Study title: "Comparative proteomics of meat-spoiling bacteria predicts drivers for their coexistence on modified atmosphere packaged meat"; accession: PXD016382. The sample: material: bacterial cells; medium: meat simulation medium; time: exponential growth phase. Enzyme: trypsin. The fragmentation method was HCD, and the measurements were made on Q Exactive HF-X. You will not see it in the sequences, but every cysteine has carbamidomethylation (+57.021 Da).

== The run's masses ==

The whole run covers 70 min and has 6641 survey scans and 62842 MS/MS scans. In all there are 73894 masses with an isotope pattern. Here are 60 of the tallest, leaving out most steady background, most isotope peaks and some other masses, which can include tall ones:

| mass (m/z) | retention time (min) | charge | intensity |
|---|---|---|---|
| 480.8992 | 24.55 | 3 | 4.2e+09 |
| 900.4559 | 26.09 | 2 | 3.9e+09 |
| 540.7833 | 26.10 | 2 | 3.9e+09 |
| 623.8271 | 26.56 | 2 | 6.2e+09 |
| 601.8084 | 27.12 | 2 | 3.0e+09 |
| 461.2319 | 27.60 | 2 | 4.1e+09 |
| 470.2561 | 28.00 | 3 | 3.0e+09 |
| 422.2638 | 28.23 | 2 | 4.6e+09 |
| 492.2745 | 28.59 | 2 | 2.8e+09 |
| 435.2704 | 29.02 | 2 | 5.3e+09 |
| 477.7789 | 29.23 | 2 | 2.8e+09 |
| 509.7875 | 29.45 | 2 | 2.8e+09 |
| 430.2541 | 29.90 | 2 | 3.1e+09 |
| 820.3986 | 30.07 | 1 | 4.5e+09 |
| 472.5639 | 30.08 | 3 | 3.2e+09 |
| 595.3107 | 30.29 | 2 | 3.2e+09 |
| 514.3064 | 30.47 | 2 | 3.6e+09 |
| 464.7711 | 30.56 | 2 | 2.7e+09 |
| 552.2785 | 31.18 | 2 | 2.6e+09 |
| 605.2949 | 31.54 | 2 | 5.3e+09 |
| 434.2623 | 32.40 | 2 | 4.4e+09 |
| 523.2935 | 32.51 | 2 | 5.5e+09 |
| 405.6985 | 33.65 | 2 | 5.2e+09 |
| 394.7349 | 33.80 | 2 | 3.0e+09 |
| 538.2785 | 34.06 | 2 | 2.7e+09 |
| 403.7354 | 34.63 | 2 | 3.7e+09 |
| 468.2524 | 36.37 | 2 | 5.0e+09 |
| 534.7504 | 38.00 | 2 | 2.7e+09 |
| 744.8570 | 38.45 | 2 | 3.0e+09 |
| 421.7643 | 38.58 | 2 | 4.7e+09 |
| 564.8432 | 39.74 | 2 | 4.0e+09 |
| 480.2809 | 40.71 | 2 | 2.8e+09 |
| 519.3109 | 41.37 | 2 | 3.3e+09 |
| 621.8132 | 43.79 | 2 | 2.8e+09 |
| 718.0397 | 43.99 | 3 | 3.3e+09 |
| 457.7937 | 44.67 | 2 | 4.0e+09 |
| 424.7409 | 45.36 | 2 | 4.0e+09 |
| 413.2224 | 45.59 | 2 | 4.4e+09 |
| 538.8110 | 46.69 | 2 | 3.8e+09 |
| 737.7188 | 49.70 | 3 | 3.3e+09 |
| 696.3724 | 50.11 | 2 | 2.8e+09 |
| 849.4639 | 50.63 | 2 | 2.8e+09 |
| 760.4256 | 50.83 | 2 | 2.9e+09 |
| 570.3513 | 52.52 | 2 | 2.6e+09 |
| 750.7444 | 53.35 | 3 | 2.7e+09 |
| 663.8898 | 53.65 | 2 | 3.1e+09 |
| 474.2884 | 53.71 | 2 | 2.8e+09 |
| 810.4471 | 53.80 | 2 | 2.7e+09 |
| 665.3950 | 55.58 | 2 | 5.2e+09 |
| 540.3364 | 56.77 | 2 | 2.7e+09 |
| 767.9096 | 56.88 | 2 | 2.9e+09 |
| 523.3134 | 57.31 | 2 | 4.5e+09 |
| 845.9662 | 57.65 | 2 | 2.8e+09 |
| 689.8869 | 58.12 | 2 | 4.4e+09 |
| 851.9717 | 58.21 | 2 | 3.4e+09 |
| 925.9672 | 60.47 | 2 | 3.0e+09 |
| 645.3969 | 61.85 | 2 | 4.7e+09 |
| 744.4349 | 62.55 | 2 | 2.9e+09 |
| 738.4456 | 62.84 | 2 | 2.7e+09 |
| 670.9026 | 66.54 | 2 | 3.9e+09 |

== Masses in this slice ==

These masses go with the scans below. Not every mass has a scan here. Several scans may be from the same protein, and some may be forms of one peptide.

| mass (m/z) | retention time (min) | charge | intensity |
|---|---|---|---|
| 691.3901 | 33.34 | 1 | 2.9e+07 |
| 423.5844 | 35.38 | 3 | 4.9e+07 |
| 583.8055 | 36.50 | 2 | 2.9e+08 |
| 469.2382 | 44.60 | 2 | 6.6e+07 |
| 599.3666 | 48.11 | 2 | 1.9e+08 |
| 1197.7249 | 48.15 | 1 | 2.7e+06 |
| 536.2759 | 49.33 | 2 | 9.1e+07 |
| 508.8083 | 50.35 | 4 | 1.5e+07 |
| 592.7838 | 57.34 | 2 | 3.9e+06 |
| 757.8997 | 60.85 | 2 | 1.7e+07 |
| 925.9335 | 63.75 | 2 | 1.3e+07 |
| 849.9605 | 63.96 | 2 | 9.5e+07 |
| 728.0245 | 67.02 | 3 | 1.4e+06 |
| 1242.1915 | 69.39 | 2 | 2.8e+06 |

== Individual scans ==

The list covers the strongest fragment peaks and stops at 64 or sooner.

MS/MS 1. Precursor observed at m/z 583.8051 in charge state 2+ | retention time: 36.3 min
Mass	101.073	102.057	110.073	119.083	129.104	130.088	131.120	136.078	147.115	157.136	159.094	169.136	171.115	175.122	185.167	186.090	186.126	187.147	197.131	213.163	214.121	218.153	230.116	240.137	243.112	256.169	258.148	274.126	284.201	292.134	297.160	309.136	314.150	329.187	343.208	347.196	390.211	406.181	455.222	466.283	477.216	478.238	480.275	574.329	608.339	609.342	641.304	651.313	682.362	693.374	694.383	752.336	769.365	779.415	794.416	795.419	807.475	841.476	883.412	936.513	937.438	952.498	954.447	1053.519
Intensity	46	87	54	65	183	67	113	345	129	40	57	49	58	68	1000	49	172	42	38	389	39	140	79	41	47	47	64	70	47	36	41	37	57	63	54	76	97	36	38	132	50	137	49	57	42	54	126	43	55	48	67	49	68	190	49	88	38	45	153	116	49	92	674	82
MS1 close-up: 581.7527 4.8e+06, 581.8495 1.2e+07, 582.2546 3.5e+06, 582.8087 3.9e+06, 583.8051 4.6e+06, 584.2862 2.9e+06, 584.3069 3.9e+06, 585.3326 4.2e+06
Matches:
1. LVANQYMEAK, probability 99%
From: NADH:ubiquinone reductase (non-electrogenic) (RAK27_12665, A0AAW9KBH1)
Peak annotations: [(147.115, "y1"), (218.153, "y2"), (347.196, "y3"), (478.238, "y4"), (641.304, "y5"), (769.365, "y6"), (883.412, "y7"), (954.447, "y8"), (1053.519, "y9"), (213.163, "b2"), (284.201, "b3"), (129.104, "y1-18"), (130.088, "y1-17"), (329.187, "y3-18"), (752.336, "y6-17"), (185.167, "a2"), (171.115, "internal-VA"), (186.090, "internal-AN"), (243.112, "internal-NQ"), (292.134, "internal-QY"), (314.150, "internal-ANQ"), (406.181, "internal-NQY"), (477.216, "internal-ANQY"), (101.073, "imm(Q)"), (102.057, "imm(E)"), (136.078, "imm(Y)")]

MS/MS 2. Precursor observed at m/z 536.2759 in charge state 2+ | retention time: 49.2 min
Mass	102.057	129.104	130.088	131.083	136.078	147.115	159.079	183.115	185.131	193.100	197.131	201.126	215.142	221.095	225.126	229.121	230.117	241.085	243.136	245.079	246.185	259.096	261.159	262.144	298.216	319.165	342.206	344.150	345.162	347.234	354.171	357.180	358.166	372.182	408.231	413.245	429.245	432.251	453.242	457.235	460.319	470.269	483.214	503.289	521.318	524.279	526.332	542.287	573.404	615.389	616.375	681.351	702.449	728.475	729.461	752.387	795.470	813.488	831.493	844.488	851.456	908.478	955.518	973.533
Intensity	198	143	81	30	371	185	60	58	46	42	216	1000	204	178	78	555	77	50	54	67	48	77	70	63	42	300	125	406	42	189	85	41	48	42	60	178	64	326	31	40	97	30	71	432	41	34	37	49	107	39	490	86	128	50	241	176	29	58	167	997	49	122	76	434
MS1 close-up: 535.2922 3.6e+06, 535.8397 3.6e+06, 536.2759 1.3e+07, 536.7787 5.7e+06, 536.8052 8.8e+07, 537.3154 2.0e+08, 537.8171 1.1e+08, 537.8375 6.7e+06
Matches:
1. YGVACLFNK, probability 90%
From: NADH:ubiquinone reductase (non-electrogenic) (RAK27_12665, A0AAW9KBH1)
Peak annotations: [(147.115, "y1"), (261.159, "y2"), (408.231, "y3"), (521.318, "y4"), (681.351, "y5"), (752.387, "y6"), (851.456, "y7"), (908.478, "y8"), (221.095, "b2"), (129.104, "y1-18"), (130.088, "y1-17"), (193.100, "a2"), (136.078, "imm(Y)")]
Another precursor seems to contribute: VEDILALGDK (2+, m/z 536.81): b2 229.121, y2 262.144, y3 319.165, b3 344.150, y4 432.251, b4 457.235, y5 503.289, y6 616.375, y7 729.461, y8 844.488, y9 973.533

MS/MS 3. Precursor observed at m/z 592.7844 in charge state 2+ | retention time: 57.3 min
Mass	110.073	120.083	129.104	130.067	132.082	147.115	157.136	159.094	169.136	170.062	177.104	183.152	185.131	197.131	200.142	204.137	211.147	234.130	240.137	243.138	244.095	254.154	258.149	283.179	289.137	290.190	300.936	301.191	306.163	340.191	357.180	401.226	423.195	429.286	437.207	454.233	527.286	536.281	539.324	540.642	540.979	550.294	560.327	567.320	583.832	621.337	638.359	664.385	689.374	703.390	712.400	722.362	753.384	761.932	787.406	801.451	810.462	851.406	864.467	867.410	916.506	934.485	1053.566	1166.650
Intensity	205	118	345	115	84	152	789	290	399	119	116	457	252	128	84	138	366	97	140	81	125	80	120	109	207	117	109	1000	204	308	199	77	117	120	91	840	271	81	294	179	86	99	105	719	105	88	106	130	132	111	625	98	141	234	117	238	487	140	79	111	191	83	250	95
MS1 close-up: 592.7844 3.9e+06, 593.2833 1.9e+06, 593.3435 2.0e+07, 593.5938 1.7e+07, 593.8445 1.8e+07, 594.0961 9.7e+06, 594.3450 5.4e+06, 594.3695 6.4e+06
Matches:
1. WFEWLM[Oxidation]EK, probability 90%
From: NADH:ubiquinone reductase (non-electrogenic) (RAK27_12665, A0AAW9KBH1)
Peak annotations: [(147.115, "y1"), (423.195, "y3"), (536.281, "y4"), (722.362, "y5"), (851.406, "y6"), (129.104, "y1-18"), (258.149, "y2-18"), (787.406, "y6-64"), (306.163, "a2"), (120.083, "imm(F)"), (159.094, "imm(W)")]

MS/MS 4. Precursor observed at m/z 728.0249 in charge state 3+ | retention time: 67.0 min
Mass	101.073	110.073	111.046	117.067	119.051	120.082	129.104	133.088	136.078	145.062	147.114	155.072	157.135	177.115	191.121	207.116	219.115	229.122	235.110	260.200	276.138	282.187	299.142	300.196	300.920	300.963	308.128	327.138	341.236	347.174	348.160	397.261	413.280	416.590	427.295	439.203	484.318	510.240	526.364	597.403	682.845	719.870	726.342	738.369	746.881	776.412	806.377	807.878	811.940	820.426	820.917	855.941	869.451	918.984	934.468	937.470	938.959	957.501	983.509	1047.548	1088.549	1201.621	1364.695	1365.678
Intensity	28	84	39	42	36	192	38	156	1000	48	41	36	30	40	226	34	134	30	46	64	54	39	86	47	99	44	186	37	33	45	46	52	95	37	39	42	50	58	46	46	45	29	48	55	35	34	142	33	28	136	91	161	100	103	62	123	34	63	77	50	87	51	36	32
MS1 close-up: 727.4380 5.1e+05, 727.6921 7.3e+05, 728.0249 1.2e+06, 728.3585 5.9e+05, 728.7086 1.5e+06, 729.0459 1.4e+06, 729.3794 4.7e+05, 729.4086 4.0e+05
Matches:
1. SGYYAFQYIMHEFFHIK picked at isotope +1, probability 99%
From: NADH:ubiquinone reductase (non-electrogenic) (RAK27_12665, A0AAW9KBH1)
Peak annotations: [(147.114, "y1"), (260.200, "y2"), (397.261, "y3"), (957.501, "y7"), (1088.549, "y8"), (1201.621, "y9"), (1364.695, "y10"), (682.845, "y10^2"), (746.881, "y11^2"), (820.426, "y12^2"), (855.941, "y13^2"), (937.470, "y14^2"), (145.062, "b2"), (308.128, "b3"), (129.104, "y1-18"), (738.369, "y11-17^2"), (117.067, "a2"), (191.121, "internal-AF-28"), (207.116, "internal-YA-28"), (219.115, "internal-AF"), (235.110, "internal-YA"), (276.138, "internal-FQ"), (299.142, "internal-YY-28"), (327.138, "internal-YY"), (347.174, "internal-AFQ"), (439.203, "internal-FQY"), (510.240, "internal-YAFQ"), (101.073, "imm(Q)"), (110.073, "imm(H)"), (120.082, "imm(F)"), (136.078, "imm(Y)")]

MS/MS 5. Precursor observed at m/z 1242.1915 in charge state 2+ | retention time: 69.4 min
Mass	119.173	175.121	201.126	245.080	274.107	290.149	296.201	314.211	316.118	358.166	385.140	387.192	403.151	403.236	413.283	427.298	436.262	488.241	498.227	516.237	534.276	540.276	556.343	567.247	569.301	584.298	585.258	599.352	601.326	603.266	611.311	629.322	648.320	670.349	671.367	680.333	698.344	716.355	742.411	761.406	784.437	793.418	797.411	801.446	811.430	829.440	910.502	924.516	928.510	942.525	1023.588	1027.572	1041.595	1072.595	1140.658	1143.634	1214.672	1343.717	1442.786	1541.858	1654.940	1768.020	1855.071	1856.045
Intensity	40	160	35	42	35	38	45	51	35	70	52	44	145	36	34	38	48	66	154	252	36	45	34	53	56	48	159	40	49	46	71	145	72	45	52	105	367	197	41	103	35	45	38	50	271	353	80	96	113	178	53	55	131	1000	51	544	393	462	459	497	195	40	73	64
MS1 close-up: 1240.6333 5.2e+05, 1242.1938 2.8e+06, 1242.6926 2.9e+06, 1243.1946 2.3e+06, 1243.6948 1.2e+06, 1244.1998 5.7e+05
Matches:
1. ISADEISLIVVEAAPTILNMLDR, probability 99%
From: NADH:ubiquinone reductase (non-electrogenic) (RAK27_12665, A0AAW9KBH1)
Peak annotations: [(175.121, "y1"), (290.149, "y2"), (403.236, "y3"), (534.276, "y4"), (648.320, "y5"), (761.406, "y6"), (1072.595, "y9"), (1143.634, "y10"), (1214.672, "y11"), (1343.717, "y12"), (1442.786, "y13"), (1541.858, "y14"), (1654.940, "y15"), (1768.020, "y16"), (1855.071, "y17"), (201.126, "b2"), (387.192, "b4"), (516.237, "b5"), (629.322, "b6"), (716.355, "b7"), (829.440, "b8"), (942.525, "b9"), (1041.595, "b10"), (1140.658, "b11"), (498.227, "b5-18"), (611.311, "b6-18"), (698.344, "b7-18"), (811.430, "b8-18"), (924.516, "b9-18"), (1023.588, "b10-18"), (488.241, "a5"), (601.326, "a6"), (801.446, "a8"), (245.080, "internal-DE"), (274.107, "internal-SAD"), (296.201, "internal-ISL-18"), (314.211, "internal-ISL"), (316.118, "internal-ADE"), (358.166, "internal-DEI"), (403.151, "internal-SADE"), (413.283, "internal-SLIV"), (427.298, "internal-ISLI")]

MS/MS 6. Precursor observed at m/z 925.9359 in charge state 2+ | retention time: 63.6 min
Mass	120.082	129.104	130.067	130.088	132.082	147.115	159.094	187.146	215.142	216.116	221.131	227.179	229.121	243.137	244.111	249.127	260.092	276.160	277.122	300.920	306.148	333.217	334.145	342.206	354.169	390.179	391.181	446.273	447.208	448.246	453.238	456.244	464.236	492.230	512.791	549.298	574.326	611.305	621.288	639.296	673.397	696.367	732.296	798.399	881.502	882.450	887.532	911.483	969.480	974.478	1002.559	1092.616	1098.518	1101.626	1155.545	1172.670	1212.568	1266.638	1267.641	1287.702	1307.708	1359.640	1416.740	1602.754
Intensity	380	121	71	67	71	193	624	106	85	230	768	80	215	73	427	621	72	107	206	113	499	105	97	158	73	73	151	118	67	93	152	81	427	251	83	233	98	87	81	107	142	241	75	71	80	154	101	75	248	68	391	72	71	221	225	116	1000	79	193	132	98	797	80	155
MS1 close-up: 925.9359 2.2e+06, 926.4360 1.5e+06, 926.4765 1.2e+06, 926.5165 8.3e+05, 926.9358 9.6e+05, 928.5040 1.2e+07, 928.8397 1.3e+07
Matches:
1. TFGWFGGESWFTDSVK, probability 99%
From: NADH:ubiquinone reductase (non-electrogenic) (RAK27_12665, A0AAW9KBH1)
Peak annotations: [(147.115, "y1"), (333.217, "y3"), (448.246, "y4"), (549.298, "y5"), (696.367, "y6"), (882.450, "y7"), (969.480, "y8"), (1098.518, "y9"), (1155.545, "y10"), (1212.568, "y11"), (1359.640, "y12"), (1602.754, "y14"), (249.127, "b2"), (306.148, "b3"), (492.230, "b4"), (639.296, "b5"), (129.104, "y1-18"), (130.088, "y1-17"), (621.288, "b5-18"), (221.131, "a2"), (464.236, "a4"), (611.305, "a5"), (216.116, "internal-GW-28"), (244.111, "internal-GW"), (391.181, "internal-FGW"), (120.082, "imm(F)"), (159.094, "imm(W)")]
Another precursor seems to contribute: FEGTEDAVDTIVQAVEK (2+, m/z 925.96): y2 276.160, b2 277.122, b3 334.145, y5 574.326, y6 673.397, y8 887.532, y9 1002.559, y10 1101.626, y11 1172.670, y12 1287.702, y13 1416.740

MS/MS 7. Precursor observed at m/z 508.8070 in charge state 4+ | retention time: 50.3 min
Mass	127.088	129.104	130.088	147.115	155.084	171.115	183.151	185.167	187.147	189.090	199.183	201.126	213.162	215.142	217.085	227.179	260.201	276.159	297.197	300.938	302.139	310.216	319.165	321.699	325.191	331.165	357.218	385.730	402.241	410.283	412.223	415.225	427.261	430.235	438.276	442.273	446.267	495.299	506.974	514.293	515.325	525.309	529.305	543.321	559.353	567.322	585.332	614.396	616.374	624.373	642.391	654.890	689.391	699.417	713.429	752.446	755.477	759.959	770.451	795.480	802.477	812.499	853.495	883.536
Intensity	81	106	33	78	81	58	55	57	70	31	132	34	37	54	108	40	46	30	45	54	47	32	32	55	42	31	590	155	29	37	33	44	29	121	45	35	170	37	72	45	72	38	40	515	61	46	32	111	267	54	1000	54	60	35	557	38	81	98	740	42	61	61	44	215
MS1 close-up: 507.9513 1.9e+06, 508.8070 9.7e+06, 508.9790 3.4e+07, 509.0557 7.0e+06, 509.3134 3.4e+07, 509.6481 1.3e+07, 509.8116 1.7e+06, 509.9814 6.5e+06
Matches:
1. ILTDAPIVEVKEDHIVLK, probability 90%
From: NADH:ubiquinone reductase (non-electrogenic) (RAK27_12665, A0AAW9KBH1)
Peak annotations: [(147.115, "y1"), (260.201, "y2"), (853.495, "y7"), (654.890, "y11^2"), (759.959, "y13^2"), (506.974, "y13^3"), (795.480, "y14^2"), (227.179, "b2"), (514.293, "b5"), (129.104, "y1-18"), (130.088, "y1-17"), (310.216, "b3-18"), (199.183, "a2")]

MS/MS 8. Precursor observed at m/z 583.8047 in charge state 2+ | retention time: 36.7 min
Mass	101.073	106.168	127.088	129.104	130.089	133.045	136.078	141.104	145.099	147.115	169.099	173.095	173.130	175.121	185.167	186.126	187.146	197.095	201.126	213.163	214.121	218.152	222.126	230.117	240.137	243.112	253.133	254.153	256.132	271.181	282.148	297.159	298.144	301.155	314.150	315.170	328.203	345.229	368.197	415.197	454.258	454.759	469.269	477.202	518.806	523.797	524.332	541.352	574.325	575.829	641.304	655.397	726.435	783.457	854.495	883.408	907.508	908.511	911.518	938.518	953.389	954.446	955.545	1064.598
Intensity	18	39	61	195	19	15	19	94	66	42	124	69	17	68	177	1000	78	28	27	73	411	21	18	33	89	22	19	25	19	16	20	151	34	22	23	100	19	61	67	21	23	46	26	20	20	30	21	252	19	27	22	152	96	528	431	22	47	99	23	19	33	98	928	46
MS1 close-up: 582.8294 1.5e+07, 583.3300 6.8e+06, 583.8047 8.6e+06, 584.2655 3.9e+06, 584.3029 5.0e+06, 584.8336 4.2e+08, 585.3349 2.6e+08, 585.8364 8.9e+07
Same precursor as scan 1 and at about the same time. Recurring here: that scan's b2, y1, y2, y5, y7 and y8.
Matches:
1. LVANQYMEAK, probability 90%
From: NADH:ubiquinone reductase (non-electrogenic) (RAK27_12665, A0AAW9KBH1)
Peak annotations: [(147.115, "y1"), (218.152, "y2"), (641.304, "y5"), (883.408, "y7"), (954.446, "y8"), (213.163, "b2"), (129.104, "y1-18"), (130.089, "y1-17"), (201.126, "y2-17"), (185.167, "a2"), (101.073, "imm(Q)"), (136.078, "imm(Y)")]

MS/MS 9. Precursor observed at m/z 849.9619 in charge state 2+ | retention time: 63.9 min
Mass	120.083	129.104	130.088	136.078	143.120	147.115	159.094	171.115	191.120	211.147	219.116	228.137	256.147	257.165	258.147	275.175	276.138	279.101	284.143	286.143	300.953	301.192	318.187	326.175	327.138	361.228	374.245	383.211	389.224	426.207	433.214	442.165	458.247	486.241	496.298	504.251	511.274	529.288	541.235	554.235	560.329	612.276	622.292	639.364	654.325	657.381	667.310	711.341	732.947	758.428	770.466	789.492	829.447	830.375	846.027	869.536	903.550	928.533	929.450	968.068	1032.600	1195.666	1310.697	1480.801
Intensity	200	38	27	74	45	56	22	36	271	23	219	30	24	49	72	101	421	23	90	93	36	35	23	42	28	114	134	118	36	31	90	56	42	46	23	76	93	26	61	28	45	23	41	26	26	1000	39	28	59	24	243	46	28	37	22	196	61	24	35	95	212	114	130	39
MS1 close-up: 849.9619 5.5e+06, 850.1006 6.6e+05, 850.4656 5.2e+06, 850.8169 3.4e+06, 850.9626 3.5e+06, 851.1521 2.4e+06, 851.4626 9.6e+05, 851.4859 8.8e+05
Matches:
1. AFGLDYYVIPWVQK, probability 99%
From: NADH:ubiquinone reductase (non-electrogenic) (RAK27_12665, A0AAW9KBH1)
Peak annotations: [(147.115, "y1"), (275.175, "y2"), (374.245, "y3"), (560.329, "y4"), (657.381, "y5"), (770.466, "y6"), (869.536, "y7"), (1032.600, "y8"), (1195.666, "y9"), (1310.697, "y10"), (1480.801, "y12"), (219.116, "b2"), (276.138, "b3"), (389.224, "b4"), (504.251, "b5"), (830.375, "b7"), (929.450, "b8"), (129.104, "y1-18"), (130.088, "y1-17"), (257.165, "y2-18"), (258.147, "y2-17"), (486.241, "b5-18"), (191.120, "a2"), (361.228, "a4"), (143.120, "internal-GL-28"), (171.115, "internal-GL"), (211.147, "internal-IP"), (228.137, "internal-VQ"), (256.147, "internal-PW-28"), (279.101, "internal-DY"), (284.143, "internal-PW"), (286.143, "internal-GLD"), (318.187, "internal-FGL"), (327.138, "internal-YY"), (383.211, "internal-PWV"), (426.207, "internal-YYV"), (433.214, "internal-FGLD"), (442.165, "internal-DYY"), (496.298, "internal-VIPW"), (511.274, "internal-PWVQ"), (541.235, "internal-DYYV"), (120.083, "imm(F)"), (136.078, "imm(Y)"), (159.094, "imm(W)")]

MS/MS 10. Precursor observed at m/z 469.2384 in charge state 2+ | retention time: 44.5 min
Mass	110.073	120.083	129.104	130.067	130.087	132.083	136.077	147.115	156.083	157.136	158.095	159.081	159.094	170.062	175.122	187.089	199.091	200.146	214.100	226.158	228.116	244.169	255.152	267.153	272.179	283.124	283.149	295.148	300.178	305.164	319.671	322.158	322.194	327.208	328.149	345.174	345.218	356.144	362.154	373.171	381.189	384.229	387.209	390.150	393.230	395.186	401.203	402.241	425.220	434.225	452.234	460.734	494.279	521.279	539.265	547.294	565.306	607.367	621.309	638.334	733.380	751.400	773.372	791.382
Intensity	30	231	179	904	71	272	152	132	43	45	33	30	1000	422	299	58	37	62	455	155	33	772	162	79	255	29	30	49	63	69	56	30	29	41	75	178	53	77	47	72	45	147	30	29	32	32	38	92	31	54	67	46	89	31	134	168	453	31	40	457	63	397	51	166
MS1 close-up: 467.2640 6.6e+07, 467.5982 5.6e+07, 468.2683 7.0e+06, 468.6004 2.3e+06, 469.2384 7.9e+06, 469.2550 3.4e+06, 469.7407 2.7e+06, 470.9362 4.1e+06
Matches:
1. WWYGTPK, probability 99%
From: NADH:ubiquinone reductase (non-electrogenic) (RAK27_12665, A0AAW9KBH1)
Peak annotations: [(147.115, "y1"), (244.169, "y2"), (345.218, "y3"), (402.241, "y4"), (565.306, "y5"), (373.171, "b2"), (129.104, "y1-18"), (130.087, "y1-17"), (226.158, "y2-18"), (327.208, "y3-18"), (384.229, "y4-18"), (547.294, "y5-18"), (733.380, "y6-18"), (345.174, "a2"), (136.077, "imm(Y)"), (159.094, "imm(W)")]

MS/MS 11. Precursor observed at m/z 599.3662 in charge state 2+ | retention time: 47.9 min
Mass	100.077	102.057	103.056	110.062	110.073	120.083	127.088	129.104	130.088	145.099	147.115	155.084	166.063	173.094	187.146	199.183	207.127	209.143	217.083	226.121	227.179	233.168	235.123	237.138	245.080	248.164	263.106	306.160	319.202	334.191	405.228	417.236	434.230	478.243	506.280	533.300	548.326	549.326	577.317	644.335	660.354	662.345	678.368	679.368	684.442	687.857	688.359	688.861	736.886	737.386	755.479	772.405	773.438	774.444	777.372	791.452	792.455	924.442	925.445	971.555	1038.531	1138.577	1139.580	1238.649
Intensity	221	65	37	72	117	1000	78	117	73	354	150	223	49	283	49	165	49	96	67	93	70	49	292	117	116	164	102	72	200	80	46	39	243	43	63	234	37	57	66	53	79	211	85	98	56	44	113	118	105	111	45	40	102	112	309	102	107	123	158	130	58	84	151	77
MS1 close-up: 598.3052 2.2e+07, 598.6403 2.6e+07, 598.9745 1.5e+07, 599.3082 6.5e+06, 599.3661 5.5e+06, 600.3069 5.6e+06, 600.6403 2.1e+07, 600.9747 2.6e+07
Matches:
1. ILTDAPIVEVK, probability 90%
From: NADH:ubiquinone reductase (non-electrogenic) (RAK27_12665, A0AAW9KBH1)
Peak annotations: [(147.115, "y1"), (684.442, "y6"), (755.479, "y7"), (971.555, "y9"), (227.179, "b2"), (129.104, "y1-18"), (130.088, "y1-17"), (199.183, "a2"), (102.057, "imm(E)")]

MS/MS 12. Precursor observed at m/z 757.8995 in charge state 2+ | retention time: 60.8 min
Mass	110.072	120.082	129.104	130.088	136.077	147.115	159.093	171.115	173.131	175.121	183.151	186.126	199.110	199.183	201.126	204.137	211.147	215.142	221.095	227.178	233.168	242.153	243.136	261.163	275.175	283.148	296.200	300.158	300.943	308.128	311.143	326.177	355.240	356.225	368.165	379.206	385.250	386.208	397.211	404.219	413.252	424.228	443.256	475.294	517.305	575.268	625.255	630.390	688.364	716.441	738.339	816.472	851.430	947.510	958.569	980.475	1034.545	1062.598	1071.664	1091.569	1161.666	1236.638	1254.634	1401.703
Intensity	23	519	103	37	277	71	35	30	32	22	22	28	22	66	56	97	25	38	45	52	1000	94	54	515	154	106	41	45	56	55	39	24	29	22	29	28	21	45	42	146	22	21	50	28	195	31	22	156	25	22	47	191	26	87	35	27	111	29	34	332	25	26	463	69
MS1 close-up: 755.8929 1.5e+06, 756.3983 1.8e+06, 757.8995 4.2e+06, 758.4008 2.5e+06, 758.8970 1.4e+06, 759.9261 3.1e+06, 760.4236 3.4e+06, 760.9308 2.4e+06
Matches:
1. IFYGSMWLLEAGK, probability 99%
From: NADH:ubiquinone reductase (non-electrogenic) (RAK27_12665, A0AAW9KBH1)
Peak annotations: [(147.115, "y1"), (204.137, "y2"), (275.175, "y3"), (404.219, "y4"), (517.305, "y5"), (630.390, "y6"), (816.472, "y7"), (947.510, "y8"), (1034.545, "y9"), (1091.569, "y10"), (1254.634, "y11"), (1401.703, "y12"), (261.163, "b2"), (424.228, "b3"), (129.104, "y1-18"), (130.088, "y1-17"), (186.126, "y2-18"), (386.208, "y4-18"), (980.475, "b8-18"), (233.168, "a2"), (199.183, "internal-LL-28"), (215.142, "internal-LE-28"), (221.095, "internal-YG"), (227.178, "internal-LL"), (243.136, "internal-LE"), (283.148, "internal-FY-28"), (308.128, "internal-YGS"), (311.143, "internal-FY"), (356.225, "internal-LLE"), (368.165, "internal-FYG"), (120.082, "imm(F)"), (136.077, "imm(Y)"), (159.093, "imm(W)")]

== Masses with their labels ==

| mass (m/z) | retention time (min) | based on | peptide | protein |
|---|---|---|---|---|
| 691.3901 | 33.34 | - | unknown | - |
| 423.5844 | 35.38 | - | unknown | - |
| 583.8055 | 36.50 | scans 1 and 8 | LVANQYMEAK | NADH:ubiquinone reductase (non-electrogenic) (A0AAW9KBH1) |
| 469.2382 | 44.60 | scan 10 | WWYGTPK | NADH:ubiquinone reductase (non-electrogenic) (A0AAW9KBH1) |
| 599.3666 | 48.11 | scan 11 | ILTDAPIVEVK | NADH:ubiquinone reductase (non-electrogenic) (A0AAW9KBH1) |
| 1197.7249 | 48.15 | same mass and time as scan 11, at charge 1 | ILTDAPIVEVK | NADH:ubiquinone reductase (non-electrogenic) (A0AAW9KBH1) |
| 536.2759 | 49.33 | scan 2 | YGVACLFNK | NADH:ubiquinone reductase (non-electrogenic) (A0AAW9KBH1) |
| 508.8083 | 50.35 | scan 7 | ILTDAPIVEVKEDHIVLK | NADH:ubiquinone reductase (non-electrogenic) (A0AAW9KBH1) |
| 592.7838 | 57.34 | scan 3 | WFEWLM[Oxidation]EK | NADH:ubiquinone reductase (non-electrogenic) (A0AAW9KBH1) |
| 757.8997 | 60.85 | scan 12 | IFYGSMWLLEAGK | NADH:ubiquinone reductase (non-electrogenic) (A0AAW9KBH1) |
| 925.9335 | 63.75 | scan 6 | TFGWFGGESWFTDSVK | NADH:ubiquinone reductase (non-electrogenic) (A0AAW9KBH1) |
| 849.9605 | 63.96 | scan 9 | AFGLDYYVIPWVQK | NADH:ubiquinone reductase (non-electrogenic) (A0AAW9KBH1) |
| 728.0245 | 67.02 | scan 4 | SGYYAFQYIMHEFFHIK picked at isotope +1 | NADH:ubiquinone reductase (non-electrogenic) (A0AAW9KBH1) |
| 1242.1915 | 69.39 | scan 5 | ISADEISLIVVEAAPTILNMLDR | NADH:ubiquinone reductase (non-electrogenic) (A0AAW9KBH1) |

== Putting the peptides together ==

- Scans 1, 2, 3, 4, 5, 6, 7, 8, 9, 10, 11 and 12: 11 peptides of NADH:ubiquinone reductase (non-electrogenic) (RAK27_12665, A0AAW9KBH1). These scans cover residues 192-214, 231-248, 283-292, 359-367, 392-408, 432-444, 446-461, 510-517, 590-603 and 608-614 of its 620 residues.